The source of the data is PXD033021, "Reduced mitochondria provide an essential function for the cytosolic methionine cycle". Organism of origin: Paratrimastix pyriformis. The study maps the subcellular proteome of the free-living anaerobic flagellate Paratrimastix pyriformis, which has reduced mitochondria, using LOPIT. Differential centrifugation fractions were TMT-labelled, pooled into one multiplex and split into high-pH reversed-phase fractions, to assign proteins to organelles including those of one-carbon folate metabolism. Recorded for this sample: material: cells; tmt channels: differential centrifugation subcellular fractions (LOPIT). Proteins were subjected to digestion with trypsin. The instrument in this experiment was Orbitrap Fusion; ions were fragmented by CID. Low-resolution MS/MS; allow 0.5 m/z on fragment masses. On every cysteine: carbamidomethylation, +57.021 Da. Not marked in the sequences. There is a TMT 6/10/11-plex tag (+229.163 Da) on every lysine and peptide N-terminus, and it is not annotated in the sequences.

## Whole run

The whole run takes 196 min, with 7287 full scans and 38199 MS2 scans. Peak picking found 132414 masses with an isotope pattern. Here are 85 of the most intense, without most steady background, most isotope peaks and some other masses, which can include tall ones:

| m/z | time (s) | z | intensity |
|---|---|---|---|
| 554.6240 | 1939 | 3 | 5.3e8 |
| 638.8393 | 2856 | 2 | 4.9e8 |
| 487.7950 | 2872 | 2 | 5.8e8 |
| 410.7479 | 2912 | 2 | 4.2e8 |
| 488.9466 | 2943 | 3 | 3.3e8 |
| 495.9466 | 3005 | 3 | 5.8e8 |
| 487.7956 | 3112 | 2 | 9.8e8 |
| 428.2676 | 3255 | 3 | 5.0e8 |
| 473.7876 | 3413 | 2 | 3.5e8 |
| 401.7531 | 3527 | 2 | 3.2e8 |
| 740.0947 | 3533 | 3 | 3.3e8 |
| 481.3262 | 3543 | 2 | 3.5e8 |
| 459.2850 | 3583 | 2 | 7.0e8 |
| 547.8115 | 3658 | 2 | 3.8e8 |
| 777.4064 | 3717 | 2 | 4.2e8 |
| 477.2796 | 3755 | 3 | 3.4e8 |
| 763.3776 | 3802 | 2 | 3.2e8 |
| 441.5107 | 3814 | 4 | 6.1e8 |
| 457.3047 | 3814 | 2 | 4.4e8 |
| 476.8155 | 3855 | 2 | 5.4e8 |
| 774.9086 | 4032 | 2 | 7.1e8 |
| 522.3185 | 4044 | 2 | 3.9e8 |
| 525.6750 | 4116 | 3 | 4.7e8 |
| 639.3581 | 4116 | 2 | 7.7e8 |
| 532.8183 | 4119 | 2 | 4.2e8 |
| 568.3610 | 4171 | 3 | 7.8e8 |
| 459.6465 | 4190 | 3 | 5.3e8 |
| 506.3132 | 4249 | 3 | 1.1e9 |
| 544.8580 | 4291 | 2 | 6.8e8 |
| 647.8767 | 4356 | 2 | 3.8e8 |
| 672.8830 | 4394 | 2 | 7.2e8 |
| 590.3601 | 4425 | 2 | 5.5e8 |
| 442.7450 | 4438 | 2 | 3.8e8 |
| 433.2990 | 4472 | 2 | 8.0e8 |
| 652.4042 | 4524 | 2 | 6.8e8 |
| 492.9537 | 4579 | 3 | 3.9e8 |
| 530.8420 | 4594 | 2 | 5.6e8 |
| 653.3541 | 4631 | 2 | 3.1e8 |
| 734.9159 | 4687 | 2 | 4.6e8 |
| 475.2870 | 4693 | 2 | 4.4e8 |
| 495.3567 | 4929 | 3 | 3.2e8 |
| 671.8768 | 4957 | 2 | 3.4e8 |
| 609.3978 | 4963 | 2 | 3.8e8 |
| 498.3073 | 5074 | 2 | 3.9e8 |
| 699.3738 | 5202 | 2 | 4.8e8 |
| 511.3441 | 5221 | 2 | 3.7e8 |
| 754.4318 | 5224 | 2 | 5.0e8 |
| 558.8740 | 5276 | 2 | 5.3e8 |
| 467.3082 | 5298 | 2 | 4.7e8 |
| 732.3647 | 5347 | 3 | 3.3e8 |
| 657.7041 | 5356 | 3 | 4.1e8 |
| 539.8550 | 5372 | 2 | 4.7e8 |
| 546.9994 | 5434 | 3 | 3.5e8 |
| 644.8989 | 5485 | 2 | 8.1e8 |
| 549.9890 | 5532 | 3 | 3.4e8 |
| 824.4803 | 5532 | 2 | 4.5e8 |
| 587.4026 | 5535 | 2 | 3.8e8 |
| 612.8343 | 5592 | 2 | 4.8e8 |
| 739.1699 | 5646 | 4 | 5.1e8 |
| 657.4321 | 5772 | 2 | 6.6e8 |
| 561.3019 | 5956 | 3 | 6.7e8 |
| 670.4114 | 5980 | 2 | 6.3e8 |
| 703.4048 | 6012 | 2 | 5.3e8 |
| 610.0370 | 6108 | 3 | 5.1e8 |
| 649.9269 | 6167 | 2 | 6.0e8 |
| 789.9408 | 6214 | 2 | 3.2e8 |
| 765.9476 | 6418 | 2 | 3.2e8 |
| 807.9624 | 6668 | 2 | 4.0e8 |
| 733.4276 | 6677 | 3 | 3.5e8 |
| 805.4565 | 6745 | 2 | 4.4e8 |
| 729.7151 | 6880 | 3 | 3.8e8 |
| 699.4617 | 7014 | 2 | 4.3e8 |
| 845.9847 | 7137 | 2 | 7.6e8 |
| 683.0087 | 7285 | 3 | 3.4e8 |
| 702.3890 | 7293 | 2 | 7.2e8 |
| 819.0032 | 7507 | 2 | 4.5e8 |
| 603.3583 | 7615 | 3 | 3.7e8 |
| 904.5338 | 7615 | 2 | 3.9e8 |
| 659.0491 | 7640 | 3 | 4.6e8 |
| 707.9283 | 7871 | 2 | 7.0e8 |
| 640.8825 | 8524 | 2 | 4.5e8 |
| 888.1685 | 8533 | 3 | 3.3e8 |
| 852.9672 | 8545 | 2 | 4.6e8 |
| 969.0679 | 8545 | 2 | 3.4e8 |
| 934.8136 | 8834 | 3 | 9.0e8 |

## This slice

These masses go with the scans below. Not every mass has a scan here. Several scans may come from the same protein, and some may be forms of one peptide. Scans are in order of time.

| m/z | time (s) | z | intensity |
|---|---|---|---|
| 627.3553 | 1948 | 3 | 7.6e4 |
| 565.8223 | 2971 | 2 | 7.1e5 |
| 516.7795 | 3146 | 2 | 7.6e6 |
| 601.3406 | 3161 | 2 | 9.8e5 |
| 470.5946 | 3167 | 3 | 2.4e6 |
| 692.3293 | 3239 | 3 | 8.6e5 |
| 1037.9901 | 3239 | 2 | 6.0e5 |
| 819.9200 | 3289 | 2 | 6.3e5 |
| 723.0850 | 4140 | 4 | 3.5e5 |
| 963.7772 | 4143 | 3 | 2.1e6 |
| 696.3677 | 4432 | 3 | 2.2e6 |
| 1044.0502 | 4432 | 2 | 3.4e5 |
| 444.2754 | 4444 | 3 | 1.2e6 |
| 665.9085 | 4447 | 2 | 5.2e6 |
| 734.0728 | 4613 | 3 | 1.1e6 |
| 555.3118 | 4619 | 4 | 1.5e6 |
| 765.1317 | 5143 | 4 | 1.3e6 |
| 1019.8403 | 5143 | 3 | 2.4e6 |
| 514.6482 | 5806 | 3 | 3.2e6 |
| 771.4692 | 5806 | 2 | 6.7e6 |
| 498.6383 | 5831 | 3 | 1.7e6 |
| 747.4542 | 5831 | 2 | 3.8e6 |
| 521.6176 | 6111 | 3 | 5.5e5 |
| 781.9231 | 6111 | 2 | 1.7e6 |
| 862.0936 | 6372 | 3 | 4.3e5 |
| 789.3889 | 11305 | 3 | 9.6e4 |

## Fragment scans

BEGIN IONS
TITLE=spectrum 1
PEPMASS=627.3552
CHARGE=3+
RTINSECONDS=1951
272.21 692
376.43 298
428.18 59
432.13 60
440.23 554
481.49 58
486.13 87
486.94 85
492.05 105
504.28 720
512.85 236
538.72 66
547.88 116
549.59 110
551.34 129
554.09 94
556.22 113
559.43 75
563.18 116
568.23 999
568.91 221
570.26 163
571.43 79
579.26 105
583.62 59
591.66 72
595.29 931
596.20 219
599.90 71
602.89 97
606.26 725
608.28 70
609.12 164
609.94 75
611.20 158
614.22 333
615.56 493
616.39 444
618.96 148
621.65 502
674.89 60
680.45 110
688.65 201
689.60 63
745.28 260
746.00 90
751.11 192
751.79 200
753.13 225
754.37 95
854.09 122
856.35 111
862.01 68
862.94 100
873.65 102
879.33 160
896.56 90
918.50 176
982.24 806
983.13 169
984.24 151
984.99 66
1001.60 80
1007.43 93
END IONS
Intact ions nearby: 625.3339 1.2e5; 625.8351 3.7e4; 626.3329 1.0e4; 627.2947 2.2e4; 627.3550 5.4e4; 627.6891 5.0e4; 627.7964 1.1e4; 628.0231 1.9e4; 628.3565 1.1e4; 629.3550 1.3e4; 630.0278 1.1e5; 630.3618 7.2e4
Putative IDs: {"QQQHQQQLQQK": "near certain, 99%"}
Protein: Transcription initiation factor TFIID subunit 2 (PAPYR_5401, A0ABQ8UNH6)
Fragment matches: 745.28: y(4), 1001.60: y(6), 486.13: b(2), 614.22: b(3), 751.11: b(4), 879.33: b(5), 440.23: b(5) 2+, 1007.43: b(6), 568.23: b(7) 2+, 688.65: b(9) 2+, 428.18: y(5)-H2O 2+, 376.43: b(4) 2+ or y(1), 504.28: y(2) or b(6) 2+, 621.65: precursor-H2O 3+

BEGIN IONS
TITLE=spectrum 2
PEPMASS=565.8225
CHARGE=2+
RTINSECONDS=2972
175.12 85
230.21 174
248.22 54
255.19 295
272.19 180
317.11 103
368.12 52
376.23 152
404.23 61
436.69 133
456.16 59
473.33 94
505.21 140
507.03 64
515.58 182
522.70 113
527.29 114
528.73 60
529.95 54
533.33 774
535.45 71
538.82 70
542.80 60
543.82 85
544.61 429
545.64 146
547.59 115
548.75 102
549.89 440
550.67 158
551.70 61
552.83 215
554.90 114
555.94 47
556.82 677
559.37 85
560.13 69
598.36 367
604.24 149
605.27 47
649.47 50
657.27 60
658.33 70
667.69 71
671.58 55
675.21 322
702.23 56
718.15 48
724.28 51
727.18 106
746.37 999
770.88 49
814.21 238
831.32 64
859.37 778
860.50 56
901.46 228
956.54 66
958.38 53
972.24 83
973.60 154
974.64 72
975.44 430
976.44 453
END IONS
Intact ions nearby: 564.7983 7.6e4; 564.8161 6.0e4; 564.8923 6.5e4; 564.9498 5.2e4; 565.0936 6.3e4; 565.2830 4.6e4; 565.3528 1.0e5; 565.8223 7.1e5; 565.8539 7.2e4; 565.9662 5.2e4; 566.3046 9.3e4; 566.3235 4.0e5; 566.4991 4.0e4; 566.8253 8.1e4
Putative IDs: {"SSEAAALPR": "near certain, 99%"}
Protein: Pre-mRNA-splicing factor cef-1 (PAPYR_7033, A0ABQ8UDV5)
Fragment matches: 175.12: y(1), 272.19: y(2), 456.16: y(4), 527.29: y(5), 598.36: y(6), 727.18: y(7), 814.21: y(8), 317.11: b(1), 404.23: b(2), 533.33: b(3), 604.24: b(4), 675.21: b(5), 746.37: b(6), 859.37: b(7), 956.54: b(8), 255.19: y(2)-NH3, 368.12: y(3)-NH3, 657.27: b(5)-H2O, 376.23: a(2), 505.21: a(3), 556.82: precursor-H2O 2+, 605.27: b(4) iso1, 860.50: b(7) iso1

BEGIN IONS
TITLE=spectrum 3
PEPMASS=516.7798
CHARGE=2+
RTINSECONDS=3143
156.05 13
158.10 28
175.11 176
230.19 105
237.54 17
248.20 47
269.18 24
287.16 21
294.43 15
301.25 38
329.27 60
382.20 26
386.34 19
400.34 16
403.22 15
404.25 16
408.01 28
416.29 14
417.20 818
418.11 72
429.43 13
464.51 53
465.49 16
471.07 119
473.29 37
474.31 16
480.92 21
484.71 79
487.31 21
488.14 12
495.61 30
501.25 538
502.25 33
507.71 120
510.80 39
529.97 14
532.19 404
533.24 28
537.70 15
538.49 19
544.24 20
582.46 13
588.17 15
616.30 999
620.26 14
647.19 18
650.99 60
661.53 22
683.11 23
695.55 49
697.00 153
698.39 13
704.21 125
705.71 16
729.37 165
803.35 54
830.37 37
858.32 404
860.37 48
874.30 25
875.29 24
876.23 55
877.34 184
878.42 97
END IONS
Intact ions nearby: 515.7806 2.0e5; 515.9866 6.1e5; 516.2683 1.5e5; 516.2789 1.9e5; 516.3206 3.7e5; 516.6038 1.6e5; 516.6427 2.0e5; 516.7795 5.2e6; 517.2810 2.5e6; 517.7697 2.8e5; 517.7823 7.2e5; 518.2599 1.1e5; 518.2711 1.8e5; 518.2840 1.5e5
Putative IDs: {"VGDDLER": "near certain, 99%"}
Protein: Pre-mRNA-splicing factor cef-1 (PAPYR_7033, A0ABQ8UDV5)
Fragment matches: 175.11: y(1), 417.20: y(3), 532.19: y(4), 704.21: y(6), 329.27: b(1), 501.25: b(3), 616.30: b(4), 729.37: b(5), 858.32: b(6), 158.10: y(1)-NH3, 287.16: y(2)-NH3, 301.25: a(1), 473.29: a(3), 830.37: a(6), 507.71: precursor-H2O 2+, 418.11: y(3) iso1, 502.25: b(3) iso1, 533.24: y(4) iso1

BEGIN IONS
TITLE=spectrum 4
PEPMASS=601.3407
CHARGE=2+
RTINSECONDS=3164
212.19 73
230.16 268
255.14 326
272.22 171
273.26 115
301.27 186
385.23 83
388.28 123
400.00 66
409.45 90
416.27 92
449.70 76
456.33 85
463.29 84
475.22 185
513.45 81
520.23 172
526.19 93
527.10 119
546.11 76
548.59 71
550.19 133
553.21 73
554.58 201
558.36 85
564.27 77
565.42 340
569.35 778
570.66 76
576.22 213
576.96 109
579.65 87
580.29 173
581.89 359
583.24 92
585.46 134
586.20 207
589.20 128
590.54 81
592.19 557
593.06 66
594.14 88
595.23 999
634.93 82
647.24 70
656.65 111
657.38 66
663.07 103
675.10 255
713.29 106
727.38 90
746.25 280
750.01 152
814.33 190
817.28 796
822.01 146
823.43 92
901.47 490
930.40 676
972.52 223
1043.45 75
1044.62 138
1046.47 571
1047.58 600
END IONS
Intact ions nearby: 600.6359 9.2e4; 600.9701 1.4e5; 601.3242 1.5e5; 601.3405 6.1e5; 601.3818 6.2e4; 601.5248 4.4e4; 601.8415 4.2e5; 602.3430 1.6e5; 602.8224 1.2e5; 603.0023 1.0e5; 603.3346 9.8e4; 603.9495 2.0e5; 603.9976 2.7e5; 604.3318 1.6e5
Relative to scan 2, the neutral mass is about 71.04 Da heavier. Shared peaks include that scan's y(2), y(4), y(5), y(7) and y(8). Shifted by that mass: that scan's b(1) to 388.28 (b(2) here), b(2) to 475.22 (b(3) here), b(4) to 675.10 (b(5) here), b(5) to 746.25 (b(6) here), b(6) to 817.28 (b(7) here).
Putative IDs: {"ASSEAAALPR": "near certain, 99%"}
Protein: Pre-mRNA-splicing factor cef-1 (PAPYR_7033, A0ABQ8UDV5)
Fragment matches: 272.22: y(2), 385.23: y(3), 456.33: y(4), 527.10: y(5), 727.38: y(7), 814.33: y(8), 901.47: y(9), 301.27: b(1), 388.28: b(2), 475.22: b(3), 675.10: b(5), 746.25: b(6), 817.28: b(7), 930.40: b(8), 586.20: b(4)-H2O, 657.38: b(5)-H2O, 576.22: a(4), 647.24: a(5), 592.19: precursor-H2O 2+

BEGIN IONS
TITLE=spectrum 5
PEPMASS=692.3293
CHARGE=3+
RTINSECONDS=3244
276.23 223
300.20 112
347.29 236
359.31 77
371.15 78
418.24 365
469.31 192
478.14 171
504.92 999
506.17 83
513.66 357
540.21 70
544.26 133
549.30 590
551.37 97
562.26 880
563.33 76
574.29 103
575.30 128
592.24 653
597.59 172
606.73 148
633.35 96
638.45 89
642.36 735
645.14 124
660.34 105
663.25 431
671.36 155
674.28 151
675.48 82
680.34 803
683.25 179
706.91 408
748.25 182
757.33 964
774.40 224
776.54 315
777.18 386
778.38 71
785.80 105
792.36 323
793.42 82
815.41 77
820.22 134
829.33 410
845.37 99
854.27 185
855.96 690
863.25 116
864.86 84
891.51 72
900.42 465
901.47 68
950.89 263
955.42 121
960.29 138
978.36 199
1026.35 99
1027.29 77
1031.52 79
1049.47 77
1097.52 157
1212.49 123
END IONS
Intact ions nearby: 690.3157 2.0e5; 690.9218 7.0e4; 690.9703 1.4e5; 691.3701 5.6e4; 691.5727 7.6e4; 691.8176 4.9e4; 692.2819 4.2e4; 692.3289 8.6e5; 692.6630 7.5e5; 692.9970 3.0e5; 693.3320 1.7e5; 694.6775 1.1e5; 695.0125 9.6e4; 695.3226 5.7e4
Putative IDs: {"TGYSSETAADAETGSAATR": "near certain, 99%"}
Protein: Pre-mRNA-splicing factor cef-1 (PAPYR_7033, A0ABQ8UDV5)
Fragment matches: 276.23: y(2), 347.29: y(3), 418.24: y(4), 562.26: y(6), 663.25: y(7), 792.36: y(8), 863.25: y(9), 978.36: y(10), 1049.47: y(11), 551.37: b(3), 638.45: b(4), 854.27: b(6), 955.42: b(7), 1026.35: b(8), 1097.52: b(9), 549.30: b(9) 2+, 1212.49: b(10), 606.73: b(10) 2+, 642.36: b(11) 2+, 706.91: b(12) 2+, 757.33: b(13) 2+, 785.80: b(14) 2+, 829.33: b(15) 2+, 864.86: b(16) 2+, 900.42: b(17) 2+, 950.89: b(18) 2+, 544.26: y(6)-H2O, 774.40: y(8)-H2O, 1031.52: y(11)-H2O, 371.15: b(2)-NH3, 540.21: b(9)-H2O 2+, 633.35: b(11)-H2O 2+, 855.96: b(16)-H2O 2+, 891.51: b(17)-H2O 2+, 563.33: y(6) iso1, 793.42: y(8) iso1, 1027.29: b(8) iso1

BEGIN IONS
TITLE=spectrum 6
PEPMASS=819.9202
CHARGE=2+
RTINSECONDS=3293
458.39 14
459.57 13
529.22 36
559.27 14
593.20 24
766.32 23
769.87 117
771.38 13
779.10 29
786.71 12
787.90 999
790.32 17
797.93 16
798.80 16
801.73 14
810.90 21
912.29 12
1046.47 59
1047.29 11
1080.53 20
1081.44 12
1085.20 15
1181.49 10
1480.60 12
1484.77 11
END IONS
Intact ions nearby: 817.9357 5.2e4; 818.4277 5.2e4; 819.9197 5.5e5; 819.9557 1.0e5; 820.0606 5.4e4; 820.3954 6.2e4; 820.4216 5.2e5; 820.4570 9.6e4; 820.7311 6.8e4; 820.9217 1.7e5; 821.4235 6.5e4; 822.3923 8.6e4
Putative IDs: {"M[+15.9949]TDAANQSTSVLR": "toss-up, 60%"}
Protein: Pre-mRNA-splicing factor cef-1 (PAPYR_7033, A0ABQ8UDV5), if the peptide is right
Fragment matches: 593.20: b(3), 810.90: precursor-H2O 2+

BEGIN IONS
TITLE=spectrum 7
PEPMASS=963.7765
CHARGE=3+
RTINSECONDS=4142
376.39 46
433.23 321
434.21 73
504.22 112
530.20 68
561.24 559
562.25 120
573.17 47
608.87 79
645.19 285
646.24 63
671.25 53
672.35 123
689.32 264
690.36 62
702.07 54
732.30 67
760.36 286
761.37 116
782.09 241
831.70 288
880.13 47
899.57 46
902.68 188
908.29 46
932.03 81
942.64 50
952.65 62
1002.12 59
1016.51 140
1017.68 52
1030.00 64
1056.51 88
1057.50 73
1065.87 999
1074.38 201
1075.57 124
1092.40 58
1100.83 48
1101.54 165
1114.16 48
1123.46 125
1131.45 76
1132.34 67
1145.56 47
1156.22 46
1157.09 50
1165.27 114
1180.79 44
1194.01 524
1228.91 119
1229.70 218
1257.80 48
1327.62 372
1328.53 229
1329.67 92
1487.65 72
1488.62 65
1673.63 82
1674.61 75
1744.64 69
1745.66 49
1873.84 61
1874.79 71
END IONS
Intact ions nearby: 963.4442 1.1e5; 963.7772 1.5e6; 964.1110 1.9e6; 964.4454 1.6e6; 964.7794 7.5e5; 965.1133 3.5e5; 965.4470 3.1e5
Putative IDs: {"GGGEDPCGDGPVCGEAEGQAAQGAGK": "near certain, 99%"}
Protein: S-adenosylmethionine-dependent methyltransferase (PAPYR_994, A0ABQ8UTB0)
Fragment matches: 376.39: y(1), 433.23: y(2), 504.22: y(3), 561.24: y(4), 689.32: y(5), 760.36: y(6), 1016.51: y(9), 1145.56: y(10), 573.17: y(10) 2+, 608.87: y(11) 2+, 702.07: y(13) 2+, 782.09: y(14) 2+, 880.13: y(16) 2+, 908.29: y(17) 2+, 1123.46: y(21) 2+, 1180.79: y(22) 2+, 530.20: b(4), 645.19: b(5), 1131.45: b(10), 1327.62: b(12), 1487.65: b(13), 1673.63: b(15), 1744.64: b(16), 1873.84: b(17), 1030.00: b(19) 2+, 1065.87: b(20) 2+, 1100.83: b(21) 2+, 1165.27: b(22) 2+, 1228.91: b(24) 2+, 1257.80: b(25) 2+, 671.25: y(5)-H2O, 672.35: y(5)-NH3, 899.57: y(17)-H2O 2+, 831.70: y(15) 2+ or y(7), 1056.51: b(20)-H2O 2+ or b(9)-H2O, 1074.38: b(9) or y(20) 2+, 434.21: y(2) iso1, 562.25: y(4) iso1, 646.24: b(5) iso1, 690.36: y(5) iso1, 761.37: y(6) iso1, 1017.68: y(9) iso1, 1132.34: b(10) iso1, 1328.53: b(12) iso1, 1488.62: b(13) iso1, 1674.61: b(15) iso1, 1745.66: b(16) iso1, 1874.79: b(17) iso1

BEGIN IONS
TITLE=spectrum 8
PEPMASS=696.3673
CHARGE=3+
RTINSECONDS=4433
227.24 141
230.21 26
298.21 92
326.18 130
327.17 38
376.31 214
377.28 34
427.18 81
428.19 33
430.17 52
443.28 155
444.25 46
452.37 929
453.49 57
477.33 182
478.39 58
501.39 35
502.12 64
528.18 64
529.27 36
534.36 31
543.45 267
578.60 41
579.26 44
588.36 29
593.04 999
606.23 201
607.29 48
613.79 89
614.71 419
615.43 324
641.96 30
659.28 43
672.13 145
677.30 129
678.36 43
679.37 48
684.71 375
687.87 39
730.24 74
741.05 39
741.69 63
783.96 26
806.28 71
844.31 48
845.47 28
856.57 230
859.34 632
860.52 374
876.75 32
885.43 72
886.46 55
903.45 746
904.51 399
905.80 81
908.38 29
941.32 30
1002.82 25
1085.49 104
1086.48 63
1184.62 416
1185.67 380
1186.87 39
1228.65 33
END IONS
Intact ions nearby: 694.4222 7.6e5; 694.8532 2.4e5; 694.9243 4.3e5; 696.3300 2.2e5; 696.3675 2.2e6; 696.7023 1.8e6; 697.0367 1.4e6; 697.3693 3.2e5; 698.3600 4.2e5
Putative IDs: {"EAAGTAEPEVPEAETK": "near certain, 99%"}
Protein: S-adenosylmethionine-dependent methyltransferase (PAPYR_994, A0ABQ8UTB0)
Fragment matches: 376.31: y(1), 477.33: y(2), 606.23: y(3), 677.30: y(4), 903.45: y(6), 452.37: y(6) 2+, 1228.65: y(9), 614.71: y(9) 2+, 679.37: y(10) 2+, 430.17: b(2), 501.39: b(3), 730.24: b(6), 859.34: b(7), 1085.49: b(9), 543.45: b(9) 2+, 1184.62: b(10), 593.04: b(10) 2+, 856.57: b(15) 2+, 588.36: y(3)-H2O, 885.43: y(6)-H2O, 534.36: b(9)-H2O 2+, 377.28: y(1) iso1, 478.39: y(2) iso1, 607.29: y(3) iso1, 678.36: y(4) iso1, 860.52: b(7) iso1, 904.51: y(6) iso1, 1086.48: b(9) iso1, 1185.67: b(10) iso1

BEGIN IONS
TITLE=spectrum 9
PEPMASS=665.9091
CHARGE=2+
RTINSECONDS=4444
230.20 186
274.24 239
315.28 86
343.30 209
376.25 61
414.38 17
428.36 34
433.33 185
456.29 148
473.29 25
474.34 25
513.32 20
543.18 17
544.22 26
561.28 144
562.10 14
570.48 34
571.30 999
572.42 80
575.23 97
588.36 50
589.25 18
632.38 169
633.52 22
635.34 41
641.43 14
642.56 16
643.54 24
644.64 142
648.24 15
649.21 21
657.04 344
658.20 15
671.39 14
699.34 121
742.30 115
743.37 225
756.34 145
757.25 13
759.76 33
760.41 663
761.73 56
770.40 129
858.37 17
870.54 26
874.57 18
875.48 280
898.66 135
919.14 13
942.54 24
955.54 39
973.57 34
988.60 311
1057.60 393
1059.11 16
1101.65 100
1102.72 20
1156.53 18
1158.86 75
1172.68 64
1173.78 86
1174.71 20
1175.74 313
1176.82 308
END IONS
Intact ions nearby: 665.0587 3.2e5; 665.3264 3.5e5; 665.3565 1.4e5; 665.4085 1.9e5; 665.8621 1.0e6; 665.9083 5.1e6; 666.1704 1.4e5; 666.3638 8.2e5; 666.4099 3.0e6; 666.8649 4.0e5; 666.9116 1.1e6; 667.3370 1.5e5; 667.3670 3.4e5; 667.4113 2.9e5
Putative IDs: {"LLDQAQGK": "near certain, 99%"}
Protein: Pre-mRNA-splicing factor cef-1 (PAPYR_7033, A0ABQ8UDV5)
Fragment matches: 376.25: y(1), 433.33: y(2), 561.28: y(3), 632.38: y(4), 760.41: y(5), 875.48: y(6), 988.60: y(7), 343.30: b(1), 456.29: b(2), 571.30: b(3), 699.34: b(4), 770.40: b(5), 955.54: b(7), 544.22: y(3)-NH3, 743.37: y(5)-NH3, 315.28: a(1), 428.36: a(2), 870.54: a(6), 657.04: precursor-H2O 2+, 562.10: y(3) iso1, 572.42: b(3) iso1, 633.52: y(4) iso1

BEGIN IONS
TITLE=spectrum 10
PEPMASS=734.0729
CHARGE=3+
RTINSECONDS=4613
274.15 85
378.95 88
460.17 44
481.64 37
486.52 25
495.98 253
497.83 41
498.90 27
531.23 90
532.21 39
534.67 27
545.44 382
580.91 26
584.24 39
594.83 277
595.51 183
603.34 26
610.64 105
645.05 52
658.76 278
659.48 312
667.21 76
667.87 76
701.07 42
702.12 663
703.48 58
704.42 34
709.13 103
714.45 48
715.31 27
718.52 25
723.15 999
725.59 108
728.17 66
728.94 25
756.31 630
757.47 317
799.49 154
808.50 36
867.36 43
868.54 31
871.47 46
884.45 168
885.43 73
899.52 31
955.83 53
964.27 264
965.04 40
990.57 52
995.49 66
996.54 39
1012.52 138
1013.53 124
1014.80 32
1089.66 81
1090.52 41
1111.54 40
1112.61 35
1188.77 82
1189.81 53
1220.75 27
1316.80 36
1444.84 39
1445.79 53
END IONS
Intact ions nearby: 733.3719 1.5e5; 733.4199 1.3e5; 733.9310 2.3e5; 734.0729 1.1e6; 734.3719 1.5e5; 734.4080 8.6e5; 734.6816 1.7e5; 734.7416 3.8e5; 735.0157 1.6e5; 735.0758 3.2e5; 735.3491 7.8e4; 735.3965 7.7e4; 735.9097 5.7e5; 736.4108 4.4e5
Putative IDs: {"RLFAGSEVVQQPQAGEVR": "near certain, 99%"}
Protein: Uncharacterized protein (PAPYR_4246, A0ABQ8UKW3)
Fragment matches: 274.15: y(2), 460.17: y(4), 531.23: y(5), 756.31: y(7), 884.45: y(8), 1012.52: y(9), 1111.54: y(10), 990.57: b(7), 495.98: b(7) 2+, 1089.66: b(8), 545.44: b(8) 2+, 1188.77: b(9), 594.83: b(9) 2+, 1316.80: b(10), 658.76: b(10) 2+, 1444.84: b(11), 723.15: b(11) 2+, 964.27: b(16) 2+, 995.49: y(9)-NH3, 497.83: y(9)-H2O 2+, 378.95: y(7) 2+ or b(5)-H2O 2+, 532.21: y(5) iso1, 757.47: y(7) iso1, 885.43: y(8) iso1, 996.54: y(9)-NH3 iso1, 1090.52: b(8) iso1, 1112.61: y(10) iso1, 1189.81: b(9) iso1

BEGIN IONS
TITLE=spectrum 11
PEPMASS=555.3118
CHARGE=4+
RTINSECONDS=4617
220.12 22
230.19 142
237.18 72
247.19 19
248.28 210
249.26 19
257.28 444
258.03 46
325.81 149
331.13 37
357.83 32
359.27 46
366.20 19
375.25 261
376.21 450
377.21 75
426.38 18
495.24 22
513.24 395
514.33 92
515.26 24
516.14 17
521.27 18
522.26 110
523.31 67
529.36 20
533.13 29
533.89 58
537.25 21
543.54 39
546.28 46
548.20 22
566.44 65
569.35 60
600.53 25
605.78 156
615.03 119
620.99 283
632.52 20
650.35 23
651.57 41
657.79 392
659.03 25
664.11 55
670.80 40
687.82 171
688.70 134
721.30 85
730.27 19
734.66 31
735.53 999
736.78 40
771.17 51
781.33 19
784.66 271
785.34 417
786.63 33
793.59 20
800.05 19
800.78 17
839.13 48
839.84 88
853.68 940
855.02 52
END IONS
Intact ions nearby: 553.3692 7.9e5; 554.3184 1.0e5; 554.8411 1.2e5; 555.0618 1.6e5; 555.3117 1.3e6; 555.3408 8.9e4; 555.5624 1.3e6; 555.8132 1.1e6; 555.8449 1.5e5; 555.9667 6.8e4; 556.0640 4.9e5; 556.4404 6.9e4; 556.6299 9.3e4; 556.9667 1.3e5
Putative IDs: no peptide assigned

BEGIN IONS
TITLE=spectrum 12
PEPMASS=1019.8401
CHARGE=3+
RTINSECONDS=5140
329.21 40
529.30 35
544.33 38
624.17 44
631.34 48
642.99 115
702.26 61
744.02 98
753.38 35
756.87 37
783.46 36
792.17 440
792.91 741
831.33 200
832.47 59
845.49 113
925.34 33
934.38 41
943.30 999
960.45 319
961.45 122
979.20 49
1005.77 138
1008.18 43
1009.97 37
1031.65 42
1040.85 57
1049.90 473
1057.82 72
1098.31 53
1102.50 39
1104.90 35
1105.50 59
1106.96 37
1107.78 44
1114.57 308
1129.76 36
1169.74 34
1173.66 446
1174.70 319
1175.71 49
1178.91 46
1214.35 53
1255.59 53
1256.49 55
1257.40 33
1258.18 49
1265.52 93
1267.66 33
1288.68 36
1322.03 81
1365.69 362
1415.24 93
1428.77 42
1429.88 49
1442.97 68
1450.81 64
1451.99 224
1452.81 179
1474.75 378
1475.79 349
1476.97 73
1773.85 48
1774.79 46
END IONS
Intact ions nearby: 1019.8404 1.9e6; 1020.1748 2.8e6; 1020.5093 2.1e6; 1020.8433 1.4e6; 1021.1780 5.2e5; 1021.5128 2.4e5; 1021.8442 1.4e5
Putative IDs: {"VSGASAEEPARPSDWDAASVGSATPASVR": "near certain, 99%"}
Protein: Pre-mRNA-splicing factor cef-1 (PAPYR_7033, A0ABQ8UDV5)
Fragment matches: 529.30: y(5), 845.49: y(9), 1031.65: y(11), 1102.50: y(12), 1173.66: y(13), 1288.68: y(14), 1474.75: y(15), 1773.85: y(18), 1049.90: y(21) 2+, 1214.35: y(24) 2+, 1322.03: y(27) 2+, 329.21: b(1), 544.33: b(4), 631.34: b(5), 831.33: b(7), 960.45: b(8), 642.99: b(11) 2+, 792.17: b(14) 2+, 943.30: b(16) 2+, 1057.82: b(19) 2+, 1106.96: b(20) 2+, 1265.52: b(24) 2+, 1267.66: b(11)-NH3, 1450.81: b(13)-H2O, 783.46: b(14)-H2O 2+, 1005.77: b(18)-NH3 2+, 832.47: b(7) iso1, 961.45: b(8) iso1, 1174.70: y(13) iso1, 1475.79: y(15) iso1, 1774.79: y(18) iso1

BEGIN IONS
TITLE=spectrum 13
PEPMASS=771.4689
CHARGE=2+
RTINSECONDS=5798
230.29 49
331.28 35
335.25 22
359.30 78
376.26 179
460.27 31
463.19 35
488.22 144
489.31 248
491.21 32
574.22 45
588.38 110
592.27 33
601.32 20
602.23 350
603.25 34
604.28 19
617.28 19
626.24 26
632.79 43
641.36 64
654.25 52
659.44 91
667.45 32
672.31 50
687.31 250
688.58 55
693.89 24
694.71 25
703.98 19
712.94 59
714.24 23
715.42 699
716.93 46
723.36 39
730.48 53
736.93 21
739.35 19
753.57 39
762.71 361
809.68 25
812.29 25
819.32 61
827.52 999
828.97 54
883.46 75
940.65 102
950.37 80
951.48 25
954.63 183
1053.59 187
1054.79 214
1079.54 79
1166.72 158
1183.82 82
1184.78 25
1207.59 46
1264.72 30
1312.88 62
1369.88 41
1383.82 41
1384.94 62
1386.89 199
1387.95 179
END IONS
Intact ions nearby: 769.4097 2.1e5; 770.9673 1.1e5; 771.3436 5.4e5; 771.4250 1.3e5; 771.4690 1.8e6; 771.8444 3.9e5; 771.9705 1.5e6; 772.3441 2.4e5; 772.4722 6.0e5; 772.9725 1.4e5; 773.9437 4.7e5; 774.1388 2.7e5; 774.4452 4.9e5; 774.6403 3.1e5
Putative IDs: {"EENLPAAVLK": "near certain, 99%"}
Protein: Pre-mRNA-splicing factor cef-1 (PAPYR_7033, A0ABQ8UDV5)
Fragment matches: 376.26: y(1), 489.31: y(2), 588.38: y(3), 659.44: y(4), 730.48: y(5), 827.52: y(6), 940.65: y(7), 1054.79: y(8), 1183.82: y(9), 488.22: b(2), 602.23: b(3), 715.42: b(4), 812.29: b(5), 883.46: b(6), 954.63: b(7), 1053.59: b(8), 641.36: y(4)-H2O, 331.28: a(1), 460.27: a(2), 574.22: a(3), 687.31: a(4), 1166.72: b(9) or y(9)-NH3, 762.71: precursor-H2O 2+, 603.25: b(3) iso1, 1184.78: y(9) iso1

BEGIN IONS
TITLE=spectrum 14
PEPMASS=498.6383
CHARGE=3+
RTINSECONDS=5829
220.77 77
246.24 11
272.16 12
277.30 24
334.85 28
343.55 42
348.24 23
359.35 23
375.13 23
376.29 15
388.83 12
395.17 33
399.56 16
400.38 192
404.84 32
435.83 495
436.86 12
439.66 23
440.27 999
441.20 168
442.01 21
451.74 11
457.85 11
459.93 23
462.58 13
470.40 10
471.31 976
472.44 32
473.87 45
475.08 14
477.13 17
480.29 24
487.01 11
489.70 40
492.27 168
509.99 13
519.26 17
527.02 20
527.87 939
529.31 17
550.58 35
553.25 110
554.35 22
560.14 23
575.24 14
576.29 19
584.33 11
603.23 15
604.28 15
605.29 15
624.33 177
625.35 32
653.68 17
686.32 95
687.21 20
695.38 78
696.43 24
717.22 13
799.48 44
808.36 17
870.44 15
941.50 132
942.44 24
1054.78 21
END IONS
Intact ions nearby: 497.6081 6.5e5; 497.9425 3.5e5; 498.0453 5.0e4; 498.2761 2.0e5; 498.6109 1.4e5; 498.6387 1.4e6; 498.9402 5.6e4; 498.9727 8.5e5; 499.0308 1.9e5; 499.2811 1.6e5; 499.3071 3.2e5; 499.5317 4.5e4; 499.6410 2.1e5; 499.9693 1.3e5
Putative IDs: {"LQSQLAALPAPR": "near certain, 99%"}
Protein: Pre-mRNA-splicing factor cef-1 (PAPYR_7033, A0ABQ8UDV5)
Fragment matches: 440.27: y(4), 220.77: y(4) 2+, 553.25: y(5), 277.30: y(5) 2+, 624.33: y(6), 695.38: y(7), 348.24: y(7) 2+, 404.84: y(8) 2+, 686.32: b(4), 799.48: b(5), 400.38: b(5) 2+, 435.83: b(6) 2+, 941.50: b(7), 527.87: b(8) 2+, 471.31: b(2) or b(7) 2+, 441.20: y(4) iso1, 554.35: y(5) iso1, 625.35: y(6) iso1, 687.21: b(4) iso1, 696.43: y(7) iso1, 942.44: b(7) iso1

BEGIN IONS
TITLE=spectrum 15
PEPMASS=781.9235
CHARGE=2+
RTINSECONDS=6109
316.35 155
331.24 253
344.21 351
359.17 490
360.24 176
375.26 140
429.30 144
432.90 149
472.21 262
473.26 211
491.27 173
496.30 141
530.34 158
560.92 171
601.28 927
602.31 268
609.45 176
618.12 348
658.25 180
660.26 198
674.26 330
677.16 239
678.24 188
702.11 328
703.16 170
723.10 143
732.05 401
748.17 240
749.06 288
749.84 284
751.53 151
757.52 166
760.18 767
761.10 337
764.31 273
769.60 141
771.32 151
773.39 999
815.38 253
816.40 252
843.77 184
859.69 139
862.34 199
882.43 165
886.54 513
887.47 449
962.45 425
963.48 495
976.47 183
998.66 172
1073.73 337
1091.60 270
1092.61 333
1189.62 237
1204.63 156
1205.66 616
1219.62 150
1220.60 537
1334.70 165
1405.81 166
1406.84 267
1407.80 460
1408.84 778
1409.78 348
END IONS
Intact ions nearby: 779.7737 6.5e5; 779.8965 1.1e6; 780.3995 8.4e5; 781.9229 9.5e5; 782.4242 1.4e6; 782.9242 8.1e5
Putative IDs: {"EIETIAWSATGR": "near certain, 99%"}
Protein: THO complex subunit 3 (PAPYR_6335, A0ABQ8UFN9)
Fragment matches: 491.27: y(5), 677.16: y(6), 962.45: y(9), 1091.60: y(10), 1204.63: y(11), 359.17: b(1), 472.21: b(2), 601.28: b(3), 815.38: b(5), 886.54: b(6), 660.26: y(6)-NH3, 331.24: a(1), 602.31: b(3) iso1

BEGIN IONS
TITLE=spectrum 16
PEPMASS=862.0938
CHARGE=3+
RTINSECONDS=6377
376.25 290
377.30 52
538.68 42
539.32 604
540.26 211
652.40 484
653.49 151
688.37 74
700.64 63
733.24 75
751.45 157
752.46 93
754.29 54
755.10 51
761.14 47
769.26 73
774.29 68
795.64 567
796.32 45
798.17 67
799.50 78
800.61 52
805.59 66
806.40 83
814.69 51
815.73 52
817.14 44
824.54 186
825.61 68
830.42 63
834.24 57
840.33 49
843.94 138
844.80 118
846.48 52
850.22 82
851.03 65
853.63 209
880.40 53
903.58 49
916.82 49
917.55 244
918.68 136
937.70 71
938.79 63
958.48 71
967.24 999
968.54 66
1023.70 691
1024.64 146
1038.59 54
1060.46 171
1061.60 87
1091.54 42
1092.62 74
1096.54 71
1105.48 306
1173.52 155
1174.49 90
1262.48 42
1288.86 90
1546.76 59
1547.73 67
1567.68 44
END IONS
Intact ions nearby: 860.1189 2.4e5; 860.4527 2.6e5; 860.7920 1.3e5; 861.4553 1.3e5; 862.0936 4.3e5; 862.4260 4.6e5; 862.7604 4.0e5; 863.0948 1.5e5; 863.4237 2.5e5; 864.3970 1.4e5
Putative IDs: {"EAEEEDGALDEETGEVLYK": "near certain, 99%"}
Protein: U3 small nucleolar ribonucleoprotein LCP5 (PAPYR_2227, A0ABQ8UT00)
Fragment matches: 376.25: y(1), 539.32: y(2), 652.40: y(3), 751.45: y(4), 880.40: y(5), 1038.59: y(7), 688.37: b(4), 1060.46: b(8), 1173.52: b(9), 1546.76: b(12), 824.54: b(13) 2+, 917.55: b(15) 2+, 967.24: b(16) 2+, 1023.70: b(17) 2+, 1105.48: b(18) 2+, 843.94: b(14)-H2O 2+, 377.30: y(1) iso1, 540.26: y(2) iso1, 653.49: y(3) iso1, 752.46: y(4) iso1, 1061.60: b(8) iso1, 1174.49: b(9) iso1, 1547.73: b(12) iso1

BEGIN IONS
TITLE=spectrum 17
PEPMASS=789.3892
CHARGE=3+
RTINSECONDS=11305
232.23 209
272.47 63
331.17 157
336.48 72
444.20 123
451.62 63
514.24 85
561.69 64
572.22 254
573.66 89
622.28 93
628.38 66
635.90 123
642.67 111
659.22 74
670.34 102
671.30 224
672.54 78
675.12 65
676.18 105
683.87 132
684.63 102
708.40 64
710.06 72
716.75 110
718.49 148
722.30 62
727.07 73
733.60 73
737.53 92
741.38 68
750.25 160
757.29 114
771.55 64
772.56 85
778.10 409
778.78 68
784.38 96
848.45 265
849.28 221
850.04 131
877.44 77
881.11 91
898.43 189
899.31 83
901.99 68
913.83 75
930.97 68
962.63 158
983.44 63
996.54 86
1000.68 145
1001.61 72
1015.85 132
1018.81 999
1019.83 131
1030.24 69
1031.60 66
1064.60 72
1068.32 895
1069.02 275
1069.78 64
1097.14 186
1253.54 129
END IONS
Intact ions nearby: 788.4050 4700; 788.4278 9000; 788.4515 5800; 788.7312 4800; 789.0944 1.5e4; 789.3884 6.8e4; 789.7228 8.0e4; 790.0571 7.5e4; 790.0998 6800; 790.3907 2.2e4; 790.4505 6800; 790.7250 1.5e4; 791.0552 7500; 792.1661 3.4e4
Putative IDs: no confident match

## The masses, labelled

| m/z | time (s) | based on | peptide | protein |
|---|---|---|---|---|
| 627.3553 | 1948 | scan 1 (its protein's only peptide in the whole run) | QQQHQQQLQQK | Transcription initiation factor TFIID subunit 2 (A0ABQ8UNH6) (rests on one peptide) |
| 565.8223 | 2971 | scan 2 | SSEAAALPR | Pre-mRNA-splicing factor cef-1 (A0ABQ8UDV5) |
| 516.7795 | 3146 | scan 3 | VGDDLER | Pre-mRNA-splicing factor cef-1 (A0ABQ8UDV5) |
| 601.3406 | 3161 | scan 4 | ASSEAAALPR | Pre-mRNA-splicing factor cef-1 (A0ABQ8UDV5) |
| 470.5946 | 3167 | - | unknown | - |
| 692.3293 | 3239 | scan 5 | TGYSSETAADAETGSAATR | Pre-mRNA-splicing factor cef-1 (A0ABQ8UDV5) |
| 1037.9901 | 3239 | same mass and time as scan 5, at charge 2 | TGYSSETAADAETGSAATR | Pre-mRNA-splicing factor cef-1 (A0ABQ8UDV5) |
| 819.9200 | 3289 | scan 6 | M[+15.9949]TDAANQSTSVLR (uncertain) | Pre-mRNA-splicing factor cef-1 (A0ABQ8UDV5), if the peptide is right |
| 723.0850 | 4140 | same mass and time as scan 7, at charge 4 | GGGEDPCGDGPVCGEAEGQAAQGAGK | S-adenosylmethionine-dependent methyltransferase (A0ABQ8UTB0) |
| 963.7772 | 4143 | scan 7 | GGGEDPCGDGPVCGEAEGQAAQGAGK | S-adenosylmethionine-dependent methyltransferase (A0ABQ8UTB0) |
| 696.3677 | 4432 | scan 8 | EAAGTAEPEVPEAETK | S-adenosylmethionine-dependent methyltransferase (A0ABQ8UTB0) |
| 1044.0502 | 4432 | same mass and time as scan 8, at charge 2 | EAAGTAEPEVPEAETK | S-adenosylmethionine-dependent methyltransferase (A0ABQ8UTB0) |
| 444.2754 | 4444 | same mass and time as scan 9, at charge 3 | LLDQAQGK | Pre-mRNA-splicing factor cef-1 (A0ABQ8UDV5) |
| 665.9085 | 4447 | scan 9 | LLDQAQGK | Pre-mRNA-splicing factor cef-1 (A0ABQ8UDV5) |
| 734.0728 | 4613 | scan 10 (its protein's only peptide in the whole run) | RLFAGSEVVQQPQAGEVR | Uncharacterized protein (A0ABQ8UKW3) (rests on one peptide) |
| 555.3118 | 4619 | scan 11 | unknown | - |
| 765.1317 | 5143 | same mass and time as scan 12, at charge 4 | VSGASAEEPARPSDWDAASVGSATPASVR | Pre-mRNA-splicing factor cef-1 (A0ABQ8UDV5) |
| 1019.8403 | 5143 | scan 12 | VSGASAEEPARPSDWDAASVGSATPASVR | Pre-mRNA-splicing factor cef-1 (A0ABQ8UDV5) |
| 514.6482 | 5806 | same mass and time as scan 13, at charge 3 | EENLPAAVLK | Pre-mRNA-splicing factor cef-1 (A0ABQ8UDV5) |
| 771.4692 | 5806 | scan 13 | EENLPAAVLK | Pre-mRNA-splicing factor cef-1 (A0ABQ8UDV5) |
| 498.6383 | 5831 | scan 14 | LQSQLAALPAPR | Pre-mRNA-splicing factor cef-1 (A0ABQ8UDV5) |
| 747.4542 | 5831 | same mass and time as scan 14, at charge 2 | LQSQLAALPAPR | Pre-mRNA-splicing factor cef-1 (A0ABQ8UDV5) |
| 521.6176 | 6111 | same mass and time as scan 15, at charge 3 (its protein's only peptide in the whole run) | EIETIAWSATGR | THO complex subunit 3 (A0ABQ8UFN9) (rests on one peptide) |
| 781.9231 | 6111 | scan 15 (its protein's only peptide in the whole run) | EIETIAWSATGR | THO complex subunit 3 (A0ABQ8UFN9) (rests on one peptide) |
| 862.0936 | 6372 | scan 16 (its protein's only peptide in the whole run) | EAEEEDGALDEETGEVLYK | U3 small nucleolar ribonucleoprotein LCP5 (A0ABQ8UT00) (rests on one peptide) |
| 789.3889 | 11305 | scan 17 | unknown | - |

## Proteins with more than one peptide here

- Scans 2, 3, 4, 5, 9, 12, 13 and 14: 8 peptides of Pre-mRNA-splicing factor cef-1 (PAPYR_7033, A0ABQ8UDV5). These scans cover residues 80-87, 251-260, 294-312, 394-422, 439-450, 562-568 and 694-703 of its 771 residues. Scan 6 may belong here too.
- Scans 7 and 8: 2 peptides of S-adenosylmethionine-dependent methyltransferase (PAPYR_994, A0ABQ8UTB0). These scans cover residues 160-175 and 238-263 of its 1026 residues.